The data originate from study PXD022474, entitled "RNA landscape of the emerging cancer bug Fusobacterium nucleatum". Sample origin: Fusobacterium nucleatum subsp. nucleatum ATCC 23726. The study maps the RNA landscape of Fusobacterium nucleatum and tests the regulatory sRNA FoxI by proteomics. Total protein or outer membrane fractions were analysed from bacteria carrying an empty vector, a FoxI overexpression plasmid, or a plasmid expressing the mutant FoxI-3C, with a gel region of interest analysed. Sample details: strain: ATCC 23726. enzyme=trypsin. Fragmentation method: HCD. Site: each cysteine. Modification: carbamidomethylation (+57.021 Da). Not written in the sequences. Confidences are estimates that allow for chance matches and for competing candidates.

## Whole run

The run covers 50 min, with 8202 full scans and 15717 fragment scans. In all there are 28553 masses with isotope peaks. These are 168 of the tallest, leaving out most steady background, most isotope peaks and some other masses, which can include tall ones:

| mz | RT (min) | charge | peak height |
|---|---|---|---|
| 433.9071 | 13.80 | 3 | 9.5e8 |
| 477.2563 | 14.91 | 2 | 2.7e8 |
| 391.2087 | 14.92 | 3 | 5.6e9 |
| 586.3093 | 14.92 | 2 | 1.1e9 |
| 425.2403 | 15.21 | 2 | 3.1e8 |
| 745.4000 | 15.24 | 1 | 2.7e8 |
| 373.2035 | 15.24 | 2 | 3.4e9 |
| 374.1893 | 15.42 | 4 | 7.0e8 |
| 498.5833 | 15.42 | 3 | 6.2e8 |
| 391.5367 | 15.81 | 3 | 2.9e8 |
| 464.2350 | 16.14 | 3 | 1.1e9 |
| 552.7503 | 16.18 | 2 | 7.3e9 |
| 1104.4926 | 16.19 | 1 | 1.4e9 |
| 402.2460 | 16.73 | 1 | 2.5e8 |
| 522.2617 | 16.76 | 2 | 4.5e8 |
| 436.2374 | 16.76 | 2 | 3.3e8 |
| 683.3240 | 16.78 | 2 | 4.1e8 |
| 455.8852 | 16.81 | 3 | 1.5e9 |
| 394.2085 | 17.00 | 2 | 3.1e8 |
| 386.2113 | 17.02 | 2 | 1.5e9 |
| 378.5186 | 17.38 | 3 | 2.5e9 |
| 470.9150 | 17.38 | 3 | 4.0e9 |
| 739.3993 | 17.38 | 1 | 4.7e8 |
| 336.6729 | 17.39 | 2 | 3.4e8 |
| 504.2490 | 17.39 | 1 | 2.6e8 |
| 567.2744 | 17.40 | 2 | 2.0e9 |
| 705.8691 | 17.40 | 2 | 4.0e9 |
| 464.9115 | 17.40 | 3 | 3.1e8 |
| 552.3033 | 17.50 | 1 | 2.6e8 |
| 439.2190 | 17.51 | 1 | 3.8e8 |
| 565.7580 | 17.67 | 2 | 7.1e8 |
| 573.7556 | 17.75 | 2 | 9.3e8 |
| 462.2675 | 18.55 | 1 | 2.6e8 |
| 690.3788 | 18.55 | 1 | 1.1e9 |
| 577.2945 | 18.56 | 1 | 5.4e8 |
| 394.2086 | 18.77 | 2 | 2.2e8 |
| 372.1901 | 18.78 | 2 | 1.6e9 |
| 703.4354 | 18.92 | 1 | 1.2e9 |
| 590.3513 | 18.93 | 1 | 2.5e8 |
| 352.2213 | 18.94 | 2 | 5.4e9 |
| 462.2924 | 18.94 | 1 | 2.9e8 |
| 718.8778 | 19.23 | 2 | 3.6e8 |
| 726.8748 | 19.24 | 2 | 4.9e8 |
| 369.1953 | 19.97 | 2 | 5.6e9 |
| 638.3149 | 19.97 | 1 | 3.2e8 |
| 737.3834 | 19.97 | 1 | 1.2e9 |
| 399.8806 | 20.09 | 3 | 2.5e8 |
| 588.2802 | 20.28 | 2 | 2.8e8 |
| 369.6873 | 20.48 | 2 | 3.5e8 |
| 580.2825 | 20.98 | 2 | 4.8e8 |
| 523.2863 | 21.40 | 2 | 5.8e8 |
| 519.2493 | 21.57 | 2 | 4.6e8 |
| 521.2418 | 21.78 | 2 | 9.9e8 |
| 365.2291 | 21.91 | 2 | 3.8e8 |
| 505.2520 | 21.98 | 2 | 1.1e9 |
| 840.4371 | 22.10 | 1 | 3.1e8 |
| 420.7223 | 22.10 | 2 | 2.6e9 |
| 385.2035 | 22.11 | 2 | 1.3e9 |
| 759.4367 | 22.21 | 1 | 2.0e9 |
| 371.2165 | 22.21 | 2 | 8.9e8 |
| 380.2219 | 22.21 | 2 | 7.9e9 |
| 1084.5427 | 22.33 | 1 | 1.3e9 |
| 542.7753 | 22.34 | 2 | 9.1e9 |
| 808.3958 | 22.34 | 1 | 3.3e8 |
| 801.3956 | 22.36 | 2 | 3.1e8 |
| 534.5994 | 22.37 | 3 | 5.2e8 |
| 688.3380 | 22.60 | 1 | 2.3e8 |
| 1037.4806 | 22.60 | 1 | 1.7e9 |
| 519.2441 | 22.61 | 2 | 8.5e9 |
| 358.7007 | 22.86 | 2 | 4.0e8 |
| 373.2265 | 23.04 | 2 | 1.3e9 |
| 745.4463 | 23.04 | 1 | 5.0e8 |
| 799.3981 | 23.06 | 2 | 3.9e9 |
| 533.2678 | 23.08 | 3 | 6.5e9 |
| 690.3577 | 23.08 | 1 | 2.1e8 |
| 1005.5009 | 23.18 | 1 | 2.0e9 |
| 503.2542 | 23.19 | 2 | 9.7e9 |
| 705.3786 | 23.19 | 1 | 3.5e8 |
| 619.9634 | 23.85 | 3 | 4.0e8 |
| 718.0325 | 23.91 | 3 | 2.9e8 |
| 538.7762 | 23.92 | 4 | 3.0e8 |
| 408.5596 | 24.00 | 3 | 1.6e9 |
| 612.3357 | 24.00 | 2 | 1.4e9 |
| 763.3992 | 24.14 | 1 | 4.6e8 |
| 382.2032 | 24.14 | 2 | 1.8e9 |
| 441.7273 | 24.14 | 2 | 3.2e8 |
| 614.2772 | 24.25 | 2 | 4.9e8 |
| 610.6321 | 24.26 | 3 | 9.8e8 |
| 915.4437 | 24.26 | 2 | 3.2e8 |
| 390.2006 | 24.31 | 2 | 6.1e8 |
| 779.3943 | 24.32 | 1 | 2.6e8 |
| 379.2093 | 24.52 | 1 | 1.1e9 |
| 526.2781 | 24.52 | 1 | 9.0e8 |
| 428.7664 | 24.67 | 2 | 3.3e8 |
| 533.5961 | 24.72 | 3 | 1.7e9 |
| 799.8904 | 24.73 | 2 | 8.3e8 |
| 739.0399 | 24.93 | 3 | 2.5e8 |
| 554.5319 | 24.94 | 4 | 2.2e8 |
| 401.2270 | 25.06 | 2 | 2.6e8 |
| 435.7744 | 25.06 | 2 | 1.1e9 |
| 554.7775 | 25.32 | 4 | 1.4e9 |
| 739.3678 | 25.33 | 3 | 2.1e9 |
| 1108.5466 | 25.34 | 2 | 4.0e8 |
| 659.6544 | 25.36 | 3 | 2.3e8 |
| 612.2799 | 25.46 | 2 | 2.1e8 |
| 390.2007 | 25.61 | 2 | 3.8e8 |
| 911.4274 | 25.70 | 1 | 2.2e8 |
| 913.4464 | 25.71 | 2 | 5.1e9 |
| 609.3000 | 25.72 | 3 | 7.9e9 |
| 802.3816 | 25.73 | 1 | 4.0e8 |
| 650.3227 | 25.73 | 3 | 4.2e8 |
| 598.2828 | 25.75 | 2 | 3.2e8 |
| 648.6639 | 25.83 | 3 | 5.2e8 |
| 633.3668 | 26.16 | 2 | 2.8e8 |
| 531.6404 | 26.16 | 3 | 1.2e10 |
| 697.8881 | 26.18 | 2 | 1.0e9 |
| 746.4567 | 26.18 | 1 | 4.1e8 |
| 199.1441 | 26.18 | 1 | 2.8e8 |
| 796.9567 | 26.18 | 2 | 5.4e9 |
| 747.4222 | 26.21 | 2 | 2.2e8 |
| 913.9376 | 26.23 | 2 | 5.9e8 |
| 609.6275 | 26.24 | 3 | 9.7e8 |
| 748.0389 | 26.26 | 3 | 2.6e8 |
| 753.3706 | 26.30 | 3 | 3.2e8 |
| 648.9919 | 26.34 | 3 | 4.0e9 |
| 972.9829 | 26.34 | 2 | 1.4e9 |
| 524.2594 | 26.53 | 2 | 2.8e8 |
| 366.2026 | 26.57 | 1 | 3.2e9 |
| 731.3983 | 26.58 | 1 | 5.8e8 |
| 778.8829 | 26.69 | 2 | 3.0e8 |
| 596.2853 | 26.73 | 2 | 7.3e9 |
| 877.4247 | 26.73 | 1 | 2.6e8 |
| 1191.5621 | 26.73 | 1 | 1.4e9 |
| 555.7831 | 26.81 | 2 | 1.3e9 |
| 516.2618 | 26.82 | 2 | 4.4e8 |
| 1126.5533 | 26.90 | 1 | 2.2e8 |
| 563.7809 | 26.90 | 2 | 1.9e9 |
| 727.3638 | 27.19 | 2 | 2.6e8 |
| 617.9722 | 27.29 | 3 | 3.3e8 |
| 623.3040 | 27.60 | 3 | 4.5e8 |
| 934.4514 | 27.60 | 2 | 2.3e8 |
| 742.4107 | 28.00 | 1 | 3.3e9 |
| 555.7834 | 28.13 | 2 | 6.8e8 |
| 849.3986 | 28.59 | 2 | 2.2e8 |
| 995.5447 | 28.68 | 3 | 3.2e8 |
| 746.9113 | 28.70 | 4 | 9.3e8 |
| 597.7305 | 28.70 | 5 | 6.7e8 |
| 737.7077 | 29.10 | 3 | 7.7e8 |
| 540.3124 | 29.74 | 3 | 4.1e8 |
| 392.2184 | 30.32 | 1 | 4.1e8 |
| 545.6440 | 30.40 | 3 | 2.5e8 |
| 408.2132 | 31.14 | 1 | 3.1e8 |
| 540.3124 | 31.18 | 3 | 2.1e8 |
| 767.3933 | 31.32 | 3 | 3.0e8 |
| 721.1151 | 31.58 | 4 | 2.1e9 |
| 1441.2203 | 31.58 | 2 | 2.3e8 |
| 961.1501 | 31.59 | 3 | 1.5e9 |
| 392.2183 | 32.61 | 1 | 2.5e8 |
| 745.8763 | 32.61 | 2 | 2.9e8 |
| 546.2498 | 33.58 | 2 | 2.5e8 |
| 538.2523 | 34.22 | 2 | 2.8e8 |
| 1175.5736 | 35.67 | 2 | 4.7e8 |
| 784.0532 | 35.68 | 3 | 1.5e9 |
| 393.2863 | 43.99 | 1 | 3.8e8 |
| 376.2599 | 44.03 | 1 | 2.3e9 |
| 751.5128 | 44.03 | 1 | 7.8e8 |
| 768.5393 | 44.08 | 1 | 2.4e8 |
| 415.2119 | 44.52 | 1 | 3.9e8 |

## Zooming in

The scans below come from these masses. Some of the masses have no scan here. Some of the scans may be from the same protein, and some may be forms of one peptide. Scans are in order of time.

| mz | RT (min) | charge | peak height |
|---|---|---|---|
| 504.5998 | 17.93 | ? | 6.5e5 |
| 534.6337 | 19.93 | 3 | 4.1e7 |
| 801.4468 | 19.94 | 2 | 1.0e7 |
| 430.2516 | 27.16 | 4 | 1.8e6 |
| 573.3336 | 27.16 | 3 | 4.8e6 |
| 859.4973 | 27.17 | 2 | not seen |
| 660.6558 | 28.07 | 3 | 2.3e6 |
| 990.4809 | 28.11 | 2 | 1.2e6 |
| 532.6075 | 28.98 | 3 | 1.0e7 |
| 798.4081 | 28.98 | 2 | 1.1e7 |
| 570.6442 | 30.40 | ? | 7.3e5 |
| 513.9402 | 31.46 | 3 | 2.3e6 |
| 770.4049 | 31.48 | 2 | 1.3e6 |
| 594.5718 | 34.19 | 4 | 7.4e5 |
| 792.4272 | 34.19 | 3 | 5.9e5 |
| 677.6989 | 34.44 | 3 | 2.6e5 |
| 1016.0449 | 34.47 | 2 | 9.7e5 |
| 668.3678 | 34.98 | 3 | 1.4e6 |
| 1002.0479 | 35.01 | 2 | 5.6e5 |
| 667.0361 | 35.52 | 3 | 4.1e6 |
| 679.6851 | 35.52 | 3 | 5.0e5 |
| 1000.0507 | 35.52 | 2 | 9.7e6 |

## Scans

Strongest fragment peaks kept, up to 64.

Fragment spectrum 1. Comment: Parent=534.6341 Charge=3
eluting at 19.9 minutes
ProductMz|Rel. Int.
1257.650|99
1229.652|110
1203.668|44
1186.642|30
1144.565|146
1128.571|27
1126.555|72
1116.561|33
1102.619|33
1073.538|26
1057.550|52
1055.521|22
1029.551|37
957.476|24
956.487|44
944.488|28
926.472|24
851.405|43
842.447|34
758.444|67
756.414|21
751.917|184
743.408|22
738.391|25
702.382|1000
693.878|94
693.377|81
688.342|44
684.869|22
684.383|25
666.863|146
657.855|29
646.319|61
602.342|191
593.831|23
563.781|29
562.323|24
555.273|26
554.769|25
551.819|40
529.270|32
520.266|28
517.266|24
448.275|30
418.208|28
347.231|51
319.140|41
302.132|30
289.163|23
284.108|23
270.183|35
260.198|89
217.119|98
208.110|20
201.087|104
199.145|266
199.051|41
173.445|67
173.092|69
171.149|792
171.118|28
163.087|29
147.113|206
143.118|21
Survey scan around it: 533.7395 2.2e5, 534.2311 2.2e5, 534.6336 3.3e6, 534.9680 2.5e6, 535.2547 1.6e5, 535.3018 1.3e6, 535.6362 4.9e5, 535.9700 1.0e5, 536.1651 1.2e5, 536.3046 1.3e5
Marked peaks:
147.113: y1 +K
260.198: y2 +I
347.231: y3 +S
448.275: y4 +T
562.323: y5 +N
758.444: y7 +PV
1102.619: y10 +STR
551.819: y10++
1203.668: y11 +T
602.342: y11++
666.863: y12++ +E
702.382: y13++ +A
751.917: y14++ +V
199.145: b2 +VV
270.183: b3 +A
1186.642: y11-NH3
593.831: y11-NH3++
657.855: y12-H2O++
693.377: y13-H2O++
693.878: y13-NH3++
743.408: y14-NH3++
171.149: a2
173.092: int AE-CO
201.087: int AE
Peptide: VVAETSTRPVNTSIK
Est. probability: 99%
From: ABC transporter, solute-binding protein (HMPREF0397_0709, D5RBX4)

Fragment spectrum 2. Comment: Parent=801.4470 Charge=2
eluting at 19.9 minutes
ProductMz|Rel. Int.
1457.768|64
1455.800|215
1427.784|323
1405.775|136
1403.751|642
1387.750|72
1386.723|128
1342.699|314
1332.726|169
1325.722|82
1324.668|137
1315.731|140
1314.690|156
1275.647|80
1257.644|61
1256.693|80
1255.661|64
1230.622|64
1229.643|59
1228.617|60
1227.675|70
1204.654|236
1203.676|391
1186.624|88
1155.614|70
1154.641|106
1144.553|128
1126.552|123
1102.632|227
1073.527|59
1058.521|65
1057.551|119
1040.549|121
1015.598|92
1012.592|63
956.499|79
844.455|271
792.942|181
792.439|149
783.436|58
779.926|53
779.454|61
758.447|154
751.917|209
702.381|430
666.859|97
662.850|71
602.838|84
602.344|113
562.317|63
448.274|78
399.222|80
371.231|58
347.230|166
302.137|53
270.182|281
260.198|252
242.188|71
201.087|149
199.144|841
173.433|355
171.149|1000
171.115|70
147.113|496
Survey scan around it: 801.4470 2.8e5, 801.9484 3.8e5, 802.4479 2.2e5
The same neutral mass as scan 1, in a different charge state and at about the same time. Recurring here: scan 1's y5, y7, y10, y11, y11++, y12++, y13++ and y14++.
Marked peaks:
147.113: y1 +K
260.198: y2 +I
347.230: y3 +S
448.274: y4 +T
562.317: y5 +N
758.447: y7 +PV
1015.598: y9 +TR
1102.632: y10 +S
1203.676: y11 +T
602.344: y11++
1332.726: y12 +E
666.859: y12++
1403.751: y13 +A
702.381: y13++
751.917: y14++ +V
199.144: b2 +VV
270.182: b3 +A
399.222: b4 +E
844.455: b8
1255.661: b12
1342.699: b13 +S
1455.800: b14 +I
1186.624: y11-NH3
1314.690: y12-H2O
1386.723: y13-NH3
1324.668: b13-H2O
662.850: b13-H2O++
171.149: a2
242.188: a3
371.231: a4
1227.675: a12
1427.784: a14
792.439: precursor-H2O++
792.942: precursor-NH3++
171.115: int VA
201.087: int AE
302.137: int AET
Peptide: VVAETSTRPVNTSIK
Est. probability: 99%
From: ABC transporter, solute-binding protein (HMPREF0397_0709, D5RBX4)

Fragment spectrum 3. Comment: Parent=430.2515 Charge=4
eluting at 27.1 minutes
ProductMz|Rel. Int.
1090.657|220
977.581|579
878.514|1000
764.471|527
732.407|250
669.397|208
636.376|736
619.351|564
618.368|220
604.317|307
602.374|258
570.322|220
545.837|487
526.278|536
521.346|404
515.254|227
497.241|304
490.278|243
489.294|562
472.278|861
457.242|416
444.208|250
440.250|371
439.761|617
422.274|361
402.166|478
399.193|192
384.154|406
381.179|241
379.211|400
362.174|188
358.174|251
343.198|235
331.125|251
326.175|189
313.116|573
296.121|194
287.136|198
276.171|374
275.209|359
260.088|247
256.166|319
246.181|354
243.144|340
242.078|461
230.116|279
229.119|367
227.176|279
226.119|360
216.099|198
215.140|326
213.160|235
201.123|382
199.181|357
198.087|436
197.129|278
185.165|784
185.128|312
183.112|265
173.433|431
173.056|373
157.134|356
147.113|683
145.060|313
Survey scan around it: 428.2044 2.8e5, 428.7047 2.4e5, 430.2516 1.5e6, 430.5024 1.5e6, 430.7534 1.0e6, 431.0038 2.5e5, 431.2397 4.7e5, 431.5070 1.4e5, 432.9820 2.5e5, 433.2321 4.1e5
Marked peaks:
147.113: y1 +K
275.209: y2 +K
422.274: y3 +F
521.346: y4 +V
636.376: y5 +D
764.471: y6 +K
878.514: y7 +N
439.761: y7++
977.581: y8 +V
489.294: y8++
1090.657: y9 +L
545.837: y9++
602.374: y10++ +L
229.119: b2 +LD
444.208: b5 +GSA
515.254: b6 +A
618.368: y5-H2O
619.351: y5-NH3
497.241: b6-H2O
201.123: a2
198.087: int GSA-H2O
216.099: int GSA
230.116: int SAA
242.078: int DGS-H2O
256.166: int AAL
260.088: int DGS
287.136: int GSAA
331.125: int DGSA
343.198: int KDV
358.174: int NKD
362.174: int DVF
457.242: int VNKD
Peptide: LDGSAALLVNKDVFKK
Est. probability: 99%
From: ABC transporter, solute-binding protein (HMPREF0397_0709, D5RBX4)

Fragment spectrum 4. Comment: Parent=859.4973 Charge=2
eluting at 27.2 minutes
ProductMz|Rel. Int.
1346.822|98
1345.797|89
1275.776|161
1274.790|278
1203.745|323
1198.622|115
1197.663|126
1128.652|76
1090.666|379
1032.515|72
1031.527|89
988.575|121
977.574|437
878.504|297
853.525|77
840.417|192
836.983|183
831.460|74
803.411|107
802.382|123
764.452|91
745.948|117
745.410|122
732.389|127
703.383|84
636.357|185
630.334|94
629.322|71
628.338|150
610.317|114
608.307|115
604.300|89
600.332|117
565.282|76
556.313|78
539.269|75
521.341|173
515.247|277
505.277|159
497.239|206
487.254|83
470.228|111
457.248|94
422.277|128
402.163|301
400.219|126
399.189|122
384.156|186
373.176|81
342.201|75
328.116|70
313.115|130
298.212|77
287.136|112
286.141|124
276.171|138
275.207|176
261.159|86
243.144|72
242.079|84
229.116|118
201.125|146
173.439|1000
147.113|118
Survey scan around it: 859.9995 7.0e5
Same neutral mass as scan 3, in a different charge state and at about the same time. Recurring here: scan 3's b6, y1, y2, y3, y4, y7, y8 and y9.
Marked peaks:
147.113: y1 +K
275.207: y2 +K
422.277: y3 +F
521.341: y4 +V
764.452: y6 +KD
878.504: y7 +N
977.574: y8 +V
1090.666: y9 +L
1203.745: y10 +L
1274.790: y11 +A
1345.797: y12 +A
229.116: b2 +LD
286.141: b3 +G
373.176: b4 +S
515.247: b6 +AA
628.338: b7 +L
1197.663: b12
497.239: b6-H2O
610.317: b7-H2O
201.125: a2
487.254: a6
600.332: a7
287.136: int GSAA
298.212: int ALL
Peptide: LDGSAALLVNKDVFKK
Est. probability: 99%
From: ABC transporter, solute-binding protein (HMPREF0397_0709, D5RBX4)

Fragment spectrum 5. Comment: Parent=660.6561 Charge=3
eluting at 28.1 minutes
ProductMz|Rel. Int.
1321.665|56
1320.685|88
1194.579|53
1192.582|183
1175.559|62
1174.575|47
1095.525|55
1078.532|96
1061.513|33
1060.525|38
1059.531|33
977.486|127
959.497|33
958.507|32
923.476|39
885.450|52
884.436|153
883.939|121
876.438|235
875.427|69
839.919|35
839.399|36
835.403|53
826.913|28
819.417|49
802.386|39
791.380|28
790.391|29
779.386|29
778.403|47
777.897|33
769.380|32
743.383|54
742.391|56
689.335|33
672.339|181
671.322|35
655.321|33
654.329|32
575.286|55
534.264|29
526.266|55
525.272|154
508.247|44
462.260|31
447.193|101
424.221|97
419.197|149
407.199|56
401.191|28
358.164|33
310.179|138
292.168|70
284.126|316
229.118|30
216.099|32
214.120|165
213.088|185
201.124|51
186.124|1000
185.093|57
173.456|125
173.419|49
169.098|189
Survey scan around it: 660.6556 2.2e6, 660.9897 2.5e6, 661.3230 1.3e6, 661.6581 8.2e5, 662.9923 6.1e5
Marked peaks:
310.179: y2 +YK
424.221: y3 +N
525.272: y4 +T
672.339: y5 +F
819.417: y6 +F
876.438: y7 +G
977.486: y8 +T
1078.532: y9 +T
1192.582: y10 +N
1320.685: y11 +K
777.897: y13++ +AY
835.403: y14++ +D
883.939: y15++ +P
214.120: b2 +NV
292.168: y2-H2O
407.199: y3-NH3
508.247: y4-NH3
654.329: y5-H2O
655.321: y5-NH3
802.386: y6-NH3
1060.525: y9-H2O
1061.513: y9-NH3
1174.575: y10-H2O
1175.559: y10-NH3
769.380: y13-NH3++
875.427: y15-NH3++
884.436: b8-H2O
826.913: b15-H2O++
186.124: a2
185.093: int PD-CO
213.088: int PD
216.099: int NT
284.126: int PDA
447.193: int PDAY
575.286: int PDAYK
689.335: int PDAYKN
778.403: y13++ isotope
Peptide: NVPDAYKNTTGFFTNYK
Est. probability: 99%
From: ABC transporter, solute-binding protein (HMPREF0397_0709, D5RBX4)

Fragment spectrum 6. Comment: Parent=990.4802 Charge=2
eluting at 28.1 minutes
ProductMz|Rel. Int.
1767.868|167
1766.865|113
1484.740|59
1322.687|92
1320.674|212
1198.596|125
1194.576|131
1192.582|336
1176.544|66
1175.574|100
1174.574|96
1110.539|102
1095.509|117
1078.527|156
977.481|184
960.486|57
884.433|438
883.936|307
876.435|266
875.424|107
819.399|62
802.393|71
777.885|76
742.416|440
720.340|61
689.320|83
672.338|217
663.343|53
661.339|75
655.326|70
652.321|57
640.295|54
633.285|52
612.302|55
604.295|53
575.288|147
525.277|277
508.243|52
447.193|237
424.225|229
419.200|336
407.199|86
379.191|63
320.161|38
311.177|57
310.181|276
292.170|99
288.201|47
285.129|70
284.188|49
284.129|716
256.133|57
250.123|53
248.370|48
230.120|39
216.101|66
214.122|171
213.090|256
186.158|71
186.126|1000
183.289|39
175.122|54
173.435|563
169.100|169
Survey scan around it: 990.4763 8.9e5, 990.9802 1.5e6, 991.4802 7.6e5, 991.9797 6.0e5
Same neutral mass as scan 5, in a different charge state and at about the same time. Shared peaks include scan 5's y5, y7, y8, y9, y10, y11, y13++ and y15++.
Marked peaks:
310.181: y2 +YK
424.225: y3 +N
525.277: y4 +T
672.338: y5 +F
876.435: y7 +GF
977.481: y8 +T
1078.527: y9 +T
1192.582: y10 +N
1320.674: y11 +K
777.885: y13++ +AY
1766.865: y15 +PD
883.936: y15++
214.122: b2 +NV
311.177: b3 +P
292.170: y2-H2O
407.199: y3-NH3
508.243: y4-NH3
655.326: y5-NH3
802.393: y6-NH3
1174.574: y10-H2O
1175.574: y10-NH3
652.321: y11-NH3++
875.424: y15-NH3++
884.433: b8-H2O
186.126: a2
213.090: int PD
216.101: int NT
284.129: int PDA
447.193: int PDAY
575.288: int PDAYK
1767.868: y15 isotope
Peptide: NVPDAYKNTTGFFTNYK
Est. probability: 99%
From: ABC transporter, solute-binding protein (HMPREF0397_0709, D5RBX4)

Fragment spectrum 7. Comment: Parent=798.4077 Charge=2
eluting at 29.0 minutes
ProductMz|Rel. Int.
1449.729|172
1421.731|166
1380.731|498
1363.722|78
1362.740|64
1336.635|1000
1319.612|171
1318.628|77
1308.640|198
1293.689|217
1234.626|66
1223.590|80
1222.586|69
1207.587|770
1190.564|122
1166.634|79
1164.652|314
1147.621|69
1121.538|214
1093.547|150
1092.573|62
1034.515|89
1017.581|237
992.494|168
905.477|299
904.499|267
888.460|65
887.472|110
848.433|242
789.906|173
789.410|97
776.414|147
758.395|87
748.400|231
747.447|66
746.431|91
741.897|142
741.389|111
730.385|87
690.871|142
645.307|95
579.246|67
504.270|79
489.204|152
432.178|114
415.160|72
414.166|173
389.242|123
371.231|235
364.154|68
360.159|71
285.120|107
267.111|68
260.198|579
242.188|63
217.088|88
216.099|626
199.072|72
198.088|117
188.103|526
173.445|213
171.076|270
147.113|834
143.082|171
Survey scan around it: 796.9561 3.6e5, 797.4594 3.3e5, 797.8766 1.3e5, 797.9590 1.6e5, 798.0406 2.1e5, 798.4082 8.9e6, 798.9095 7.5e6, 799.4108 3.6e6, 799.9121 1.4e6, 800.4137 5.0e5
Marked peaks:
147.113: y1 +K
260.198: y2 +I
389.242: y3 +E
504.270: y4 +D
748.400: y6 +PF
904.499: y7 +R
1017.581: y8 +I
1164.652: y9 +F
1293.689: y10 +E
1380.731: y11 +S
690.871: y11++
741.389: y12++ +T
216.099: b2 +NT
432.178: b4 +SE
579.246: b5 +F
848.433: b7 +IR
1092.573: b9 +PF
1207.587: b10 +D
1336.635: b11 +E
1449.729: b12 +I
242.188: y2-H2O
371.231: y3-H2O
730.385: y6-H2O
887.472: y7-NH3
1147.621: y9-NH3
1362.740: y11-H2O
1363.722: y11-NH3
198.088: b2-H2O
199.072: b2-NH3
285.120: b3-H2O
414.166: b4-H2O
1190.564: b10-NH3
1318.628: b11-H2O
1319.612: b11-NH3
188.103: a2
1308.640: a11
789.410: precursor-H2O++
789.906: precursor-NH3++
360.159: int PFD
364.154: int SEF
489.204: int PFDE
741.897: y12++ isotope
Peptide: NTSEFIRPFDEIK
Est. probability: 99%
From: ABC transporter, solute-binding protein (HMPREF0397_0709, D5RBX4)

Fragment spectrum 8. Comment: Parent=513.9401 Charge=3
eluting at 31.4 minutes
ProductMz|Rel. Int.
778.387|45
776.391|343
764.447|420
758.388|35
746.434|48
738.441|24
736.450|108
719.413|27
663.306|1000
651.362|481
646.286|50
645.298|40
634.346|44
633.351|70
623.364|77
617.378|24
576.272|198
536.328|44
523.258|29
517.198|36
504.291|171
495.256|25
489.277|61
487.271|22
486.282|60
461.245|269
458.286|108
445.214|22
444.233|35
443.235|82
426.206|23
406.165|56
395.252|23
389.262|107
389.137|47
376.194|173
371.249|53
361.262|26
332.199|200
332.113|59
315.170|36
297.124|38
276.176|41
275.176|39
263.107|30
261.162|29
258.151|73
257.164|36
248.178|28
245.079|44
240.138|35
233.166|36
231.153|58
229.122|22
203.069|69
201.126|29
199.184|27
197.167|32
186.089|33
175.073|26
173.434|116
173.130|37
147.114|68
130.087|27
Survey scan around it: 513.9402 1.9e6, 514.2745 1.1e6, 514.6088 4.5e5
Marked peaks:
147.114: y1 +K
275.176: y2 +Q
332.199: y3 +G
461.245: y4 +E
576.272: y5 +D
663.306: y6 +S
776.391: y7 +I
276.176: b2 +KF
389.262: b3 +I
504.291: b4 +D
651.362: b5 +F
764.447: b6 +L
130.087: y1-NH3
257.164: y2-H2O
258.151: y2-NH3
315.170: y3-NH3
443.235: y4-H2O
645.298: y6-H2O
758.388: y7-H2O
371.249: b3-H2O
486.282: b4-H2O
633.351: b5-H2O
746.434: b6-H2O
248.178: a2
623.364: a5
736.450: a6
173.130: int IS-CO
175.073: int SD-CO
186.089: int GQ
201.126: int IS
203.069: int SD
229.122: int ID
245.079: int DE
261.162: int FI
263.107: int DF
332.113: int SDE
376.194: int FID
389.137: int SDEG
489.277: int IDFL
Peptide: KFIDFLISDEGQK
Est. probability: 99%
From: ABC transporter, solute-binding protein (HMPREF0397_0709, D5RBX4)

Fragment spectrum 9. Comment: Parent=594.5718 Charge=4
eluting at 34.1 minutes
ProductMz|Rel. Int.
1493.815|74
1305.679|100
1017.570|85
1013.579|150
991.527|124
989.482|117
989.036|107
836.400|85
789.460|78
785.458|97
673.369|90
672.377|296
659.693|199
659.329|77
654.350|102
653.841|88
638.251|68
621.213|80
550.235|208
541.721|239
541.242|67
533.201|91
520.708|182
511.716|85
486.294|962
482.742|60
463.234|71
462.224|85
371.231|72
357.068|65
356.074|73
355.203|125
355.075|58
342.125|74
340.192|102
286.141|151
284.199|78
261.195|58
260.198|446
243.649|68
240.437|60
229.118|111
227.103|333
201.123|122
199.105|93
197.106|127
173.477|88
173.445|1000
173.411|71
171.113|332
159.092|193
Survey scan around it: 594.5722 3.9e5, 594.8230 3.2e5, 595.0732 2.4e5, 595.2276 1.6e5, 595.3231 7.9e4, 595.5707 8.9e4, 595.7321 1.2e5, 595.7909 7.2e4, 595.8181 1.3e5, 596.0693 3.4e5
Marked peaks:
260.198: y2 +LK
486.294: y4 +PE
243.649: y4++
672.377: y5 +W
785.458: y6 +L
1013.579: y8 +DL
989.036: y16++
659.693: y16+++
171.113: b2 +LG
284.199: b3 +L
371.231: y3-H2O
286.141: int GLD
463.234: int NGYK
159.092: Imm-W
Peptide: LGLDPEKFNGYKDLLWPELK
Est. probability: 90%
From: ABC transporter, solute-binding protein (HMPREF0397_0709, D5RBX4)

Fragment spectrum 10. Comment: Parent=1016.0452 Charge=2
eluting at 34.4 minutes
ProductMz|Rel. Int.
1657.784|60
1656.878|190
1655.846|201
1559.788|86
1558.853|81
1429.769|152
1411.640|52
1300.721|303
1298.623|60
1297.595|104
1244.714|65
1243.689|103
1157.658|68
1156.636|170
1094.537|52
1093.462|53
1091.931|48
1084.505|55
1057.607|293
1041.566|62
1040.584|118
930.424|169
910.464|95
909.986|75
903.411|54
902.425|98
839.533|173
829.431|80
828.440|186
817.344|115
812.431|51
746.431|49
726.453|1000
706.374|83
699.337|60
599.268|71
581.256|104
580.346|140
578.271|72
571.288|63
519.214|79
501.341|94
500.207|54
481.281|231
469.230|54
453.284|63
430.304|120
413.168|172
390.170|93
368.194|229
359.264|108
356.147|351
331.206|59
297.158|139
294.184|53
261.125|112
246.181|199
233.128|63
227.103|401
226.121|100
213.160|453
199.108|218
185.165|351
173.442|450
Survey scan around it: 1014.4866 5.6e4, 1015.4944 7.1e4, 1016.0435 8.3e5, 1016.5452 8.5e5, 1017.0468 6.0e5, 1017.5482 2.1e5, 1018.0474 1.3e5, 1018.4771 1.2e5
Marked peaks:
246.181: y2 +VK
359.264: y3 +I
430.304: y4 +A
501.341: y5 +A
726.453: y8 +PGA
839.533: y9 +L
1057.607: y10 +W(diox)
1243.689: y12 +SV
1300.721: y13 +G
1429.769: y14 +E
1655.846: y16 +PE
828.440: y16++
213.160: b2 +LV
1040.584: y10-NH3
706.374: y14-H2O++
185.165: a2
199.108: int PE-CO
226.121: int PGA
227.103: int PE
233.128: int YP-CO
261.125: int YP
297.158: int PGAA
356.147: int PEE
368.194: int PGAAA
413.168: int PEEG
599.268: int PEEGSV
Peptide: LVYPEEGSVW(diox)LPGAAAIVK
Est. probability: 90%
From: ABC transporter, solute-binding protein (HMPREF0397_0709, D5RBX4)

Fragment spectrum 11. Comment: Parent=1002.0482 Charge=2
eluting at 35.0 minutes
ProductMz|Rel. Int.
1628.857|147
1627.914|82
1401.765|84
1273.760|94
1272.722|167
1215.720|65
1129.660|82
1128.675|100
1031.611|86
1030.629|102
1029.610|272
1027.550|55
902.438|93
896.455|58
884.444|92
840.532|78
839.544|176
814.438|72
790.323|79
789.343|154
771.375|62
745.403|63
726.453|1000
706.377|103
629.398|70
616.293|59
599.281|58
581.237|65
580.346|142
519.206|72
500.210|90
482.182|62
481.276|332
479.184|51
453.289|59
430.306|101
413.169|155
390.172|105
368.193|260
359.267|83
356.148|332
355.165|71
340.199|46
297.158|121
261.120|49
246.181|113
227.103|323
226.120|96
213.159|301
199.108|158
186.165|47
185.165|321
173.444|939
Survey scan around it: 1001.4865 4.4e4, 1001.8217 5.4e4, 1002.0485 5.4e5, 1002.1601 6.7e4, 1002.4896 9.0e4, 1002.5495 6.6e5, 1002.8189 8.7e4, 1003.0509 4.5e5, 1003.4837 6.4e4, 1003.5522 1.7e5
Compared with scan 10, this peptide measures about 27.99 Da lighter. Shared peaks include that scan's b2, y2, y3, y4, y8 and y9. Moved by the same mass, divided by the ion's charge: scan 10's y10 to 1029.610, y12 to 1215.720, y13 to 1272.722, y14 to 1401.765, y16++ to 814.438.
Marked peaks:
246.181: y2 +VK
359.267: y3 +I
430.306: y4 +A
629.398: y7 +GAA
726.453: y8 +P
839.544: y9 +L
1029.610: y10 +W(kyn)
1128.675: y11 +V
1215.720: y12 +S
1272.722: y13 +G
1401.765: y14 +E
814.438: y16++ +PE
213.159: b2 +LV
185.165: a2
226.120: int PGA
297.158: int PGAA
356.148: int PEE
368.193: int PGAAA
413.169: int PEEG
481.276: int PGAAAI
519.206: int YPEE
Peptide: LVYPEEGSVW(kyn)LPGAAAIVK
Est. probability: 90%
From: ABC transporter, solute-binding protein (HMPREF0397_0709, D5RBX4)

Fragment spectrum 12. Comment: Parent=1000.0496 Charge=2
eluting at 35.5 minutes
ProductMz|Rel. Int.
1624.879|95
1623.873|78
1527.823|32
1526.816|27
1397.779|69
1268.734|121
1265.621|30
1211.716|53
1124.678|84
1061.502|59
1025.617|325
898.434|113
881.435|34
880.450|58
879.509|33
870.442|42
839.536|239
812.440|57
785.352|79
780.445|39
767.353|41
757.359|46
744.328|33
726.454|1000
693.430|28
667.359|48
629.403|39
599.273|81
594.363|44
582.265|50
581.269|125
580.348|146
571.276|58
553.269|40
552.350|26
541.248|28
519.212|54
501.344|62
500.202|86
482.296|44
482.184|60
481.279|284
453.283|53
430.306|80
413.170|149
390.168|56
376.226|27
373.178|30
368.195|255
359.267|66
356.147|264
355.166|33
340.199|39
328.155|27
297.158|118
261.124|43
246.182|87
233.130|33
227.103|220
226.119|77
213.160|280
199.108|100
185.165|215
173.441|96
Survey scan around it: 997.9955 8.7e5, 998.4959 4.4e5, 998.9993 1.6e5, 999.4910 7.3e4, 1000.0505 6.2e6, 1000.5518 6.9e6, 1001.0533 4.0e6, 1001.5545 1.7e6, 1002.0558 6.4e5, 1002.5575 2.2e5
Against scan 11, this peptide measures about 4.00 Da lighter. The peaks in common include scan 11's b2, y2, y3, y4, y7, y8 and y9. Shifted by that mass: scan 11's y10 to 1025.617, y11 to 1124.678, y12 to 1211.716, y13 to 1268.734, y14 to 1397.779.
Marked peaks:
246.182: y2 +VK
359.267: y3 +I
430.306: y4 +A
501.344: y5 +A
629.403: y7 +GA
726.454: y8 +P
839.536: y9 +L
1025.617: y10 +W
1124.678: y11 +V
1211.716: y12 +S
1268.734: y13 +G
1397.779: y14 +E
1526.816: y15 +E
1623.873: y16 +P
812.440: y16++
213.160: b2 +LV
376.226: b3 +Y
185.165: a2
199.108: int PE-CO
226.119: int PGA
227.103: int PE
233.130: int YP-CO
261.124: int YP
297.158: int PGAA
356.147: int PEE
368.195: int PGAAA
390.168: int YPE
413.170: int PEEG
481.279: int PGAAAI
500.202: int PEEGS
519.212: int YPEE
1527.823: y15 isotope
1624.879: y16 isotope
Peptide: LVYPEEGSVWLPGAAAIVK
Est. probability: 99%
From: ABC transporter, solute-binding protein (HMPREF0397_0709, D5RBX4)

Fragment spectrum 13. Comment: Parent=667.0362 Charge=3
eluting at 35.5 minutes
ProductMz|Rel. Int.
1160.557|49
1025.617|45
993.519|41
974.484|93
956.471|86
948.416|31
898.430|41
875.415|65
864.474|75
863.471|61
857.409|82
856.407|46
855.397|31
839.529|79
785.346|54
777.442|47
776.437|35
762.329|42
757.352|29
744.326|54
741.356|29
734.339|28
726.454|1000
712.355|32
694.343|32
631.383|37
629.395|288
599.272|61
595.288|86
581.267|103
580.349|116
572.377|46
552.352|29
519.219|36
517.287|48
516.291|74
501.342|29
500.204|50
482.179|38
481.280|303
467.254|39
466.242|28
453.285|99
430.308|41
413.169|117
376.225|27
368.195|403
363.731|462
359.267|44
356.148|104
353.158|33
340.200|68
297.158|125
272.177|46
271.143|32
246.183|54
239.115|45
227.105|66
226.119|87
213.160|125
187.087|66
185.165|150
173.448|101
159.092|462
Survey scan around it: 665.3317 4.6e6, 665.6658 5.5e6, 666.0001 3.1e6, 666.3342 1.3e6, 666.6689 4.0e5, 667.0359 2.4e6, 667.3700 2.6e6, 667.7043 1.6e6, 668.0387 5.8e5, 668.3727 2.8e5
Same neutral mass as scan 12, in a different charge state and at about the same time. Recurring here: that scan's y2, y3, y4, y5, y7, y8, y9 and y10.
Marked peaks:
246.183: y2 +VK
359.267: y3 +I
430.308: y4 +A
501.342: y5 +A
572.377: y6 +A
629.395: y7 +G
726.454: y8 +P
363.731: y8++
839.529: y9 +L
1025.617: y10 +W
213.160: b2 +LV
376.225: b3 +Y
875.415: b8
974.484: b9 +V
1160.557: b10 +W
857.409: b8-H2O
956.471: b9-H2O
185.165: a2
226.119: int PGA
227.105: int PE
271.143: int GAAA
297.158: int PGAA
356.148: int PEE
368.195: int PGAAA
413.169: int PEEG
481.280: int PGAAAI
599.272: int PEEGSV
159.092: Imm-W
Peptide: LVYPEEGSVWLPGAAAIVK
Est. probability: 99%
From: ABC transporter, solute-binding protein (HMPREF0397_0709, D5RBX4)

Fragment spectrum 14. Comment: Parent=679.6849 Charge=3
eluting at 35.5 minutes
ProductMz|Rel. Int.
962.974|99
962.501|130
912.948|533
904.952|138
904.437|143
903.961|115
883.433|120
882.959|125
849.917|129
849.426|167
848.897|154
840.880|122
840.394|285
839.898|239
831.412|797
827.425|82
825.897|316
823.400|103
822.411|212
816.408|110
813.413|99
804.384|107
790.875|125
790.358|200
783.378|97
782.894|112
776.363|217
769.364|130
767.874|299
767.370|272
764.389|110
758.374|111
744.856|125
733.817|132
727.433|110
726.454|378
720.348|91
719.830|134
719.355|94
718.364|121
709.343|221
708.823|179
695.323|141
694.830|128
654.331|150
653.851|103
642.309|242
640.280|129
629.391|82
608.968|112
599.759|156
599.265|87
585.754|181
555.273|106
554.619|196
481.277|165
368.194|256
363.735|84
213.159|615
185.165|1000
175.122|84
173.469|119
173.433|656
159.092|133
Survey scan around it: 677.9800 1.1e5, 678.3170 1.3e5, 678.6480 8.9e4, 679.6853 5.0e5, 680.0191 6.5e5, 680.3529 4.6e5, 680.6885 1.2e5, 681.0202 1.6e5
Marked peaks:
629.391: y7
726.454: y8 +P
363.735: y8++
718.364: y14++
782.894: y15++ +E
831.412: y16++ +P
912.948: y17++ +Y
608.968: y17+++
213.159: b2 +LV
822.411: y16-H2O++
904.437: y17-NH3++
185.165: a2
368.194: int PGAAA
481.277: int PGAAAI
159.092: Imm-W
Peptide: LVYPEEGSVWLPGAAAIVK and a calcium ion in place of two protons (+37.947 Da), position not fixed by the fragments
Est. probability: 40%
From: ABC transporter, solute-binding protein (HMPREF0397_0709, D5RBX4), if the peptide is right

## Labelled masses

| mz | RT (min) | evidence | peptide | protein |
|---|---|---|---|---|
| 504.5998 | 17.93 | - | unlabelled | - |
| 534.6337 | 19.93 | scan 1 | VVAETSTRPVNTSIK | ABC transporter, solute-binding protein (D5RBX4) |
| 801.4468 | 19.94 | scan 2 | VVAETSTRPVNTSIK | ABC transporter, solute-binding protein (D5RBX4) |
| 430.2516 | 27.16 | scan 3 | LDGSAALLVNKDVFKK | ABC transporter, solute-binding protein (D5RBX4) |
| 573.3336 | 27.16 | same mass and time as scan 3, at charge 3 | LDGSAALLVNKDVFKK | ABC transporter, solute-binding protein (D5RBX4) |
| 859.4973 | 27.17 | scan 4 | LDGSAALLVNKDVFKK | ABC transporter, solute-binding protein (D5RBX4) |
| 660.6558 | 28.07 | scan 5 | NVPDAYKNTTGFFTNYK | ABC transporter, solute-binding protein (D5RBX4) |
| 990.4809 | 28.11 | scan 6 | NVPDAYKNTTGFFTNYK | ABC transporter, solute-binding protein (D5RBX4) |
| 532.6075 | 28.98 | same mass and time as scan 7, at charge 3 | NTSEFIRPFDEIK | ABC transporter, solute-binding protein (D5RBX4) |
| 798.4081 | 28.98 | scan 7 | NTSEFIRPFDEIK | ABC transporter, solute-binding protein (D5RBX4) |
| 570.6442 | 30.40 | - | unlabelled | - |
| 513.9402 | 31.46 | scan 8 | KFIDFLISDEGQK | ABC transporter, solute-binding protein (D5RBX4) |
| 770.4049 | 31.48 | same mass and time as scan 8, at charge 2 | KFIDFLISDEGQK | ABC transporter, solute-binding protein (D5RBX4) |
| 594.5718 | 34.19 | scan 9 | LGLDPEKFNGYKDLLWPELK | ABC transporter, solute-binding protein (D5RBX4) |
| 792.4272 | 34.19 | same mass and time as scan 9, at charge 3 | LGLDPEKFNGYKDLLWPELK | ABC transporter, solute-binding protein (D5RBX4) |
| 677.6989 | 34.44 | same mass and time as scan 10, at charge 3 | LVYPEEGSVW(diox)LPGAAAIVK | ABC transporter, solute-binding protein (D5RBX4) |
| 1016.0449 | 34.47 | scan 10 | LVYPEEGSVW(diox)LPGAAAIVK | ABC transporter, solute-binding protein (D5RBX4) |
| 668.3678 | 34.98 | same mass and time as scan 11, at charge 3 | LVYPEEGSVW(kyn)LPGAAAIVK | ABC transporter, solute-binding protein (D5RBX4) |
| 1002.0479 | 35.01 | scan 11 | LVYPEEGSVW(kyn)LPGAAAIVK | ABC transporter, solute-binding protein (D5RBX4) |
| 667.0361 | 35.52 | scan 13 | LVYPEEGSVWLPGAAAIVK | ABC transporter, solute-binding protein (D5RBX4) |
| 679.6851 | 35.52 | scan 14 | LVYPEEGSVWLPGAAAIVK and a calcium ion in place of two protons (+37.947 Da), position not fixed by the fragments (only a guess) | ABC transporter, solute-binding protein (D5RBX4), if the peptide is right |
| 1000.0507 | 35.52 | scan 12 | LVYPEEGSVWLPGAAAIVK | ABC transporter, solute-binding protein (D5RBX4) |

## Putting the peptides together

- Scans 1, 2, 3, 4, 5, 6, 7, 8, 9, 10, 11, 12 and 13: 7 peptides of ABC transporter, solute-binding protein (HMPREF0397_0709, D5RBX4). These scans cover residues 118-170, 258-276 and 286-326 of its 352 residues. Scan 14 may belong here too.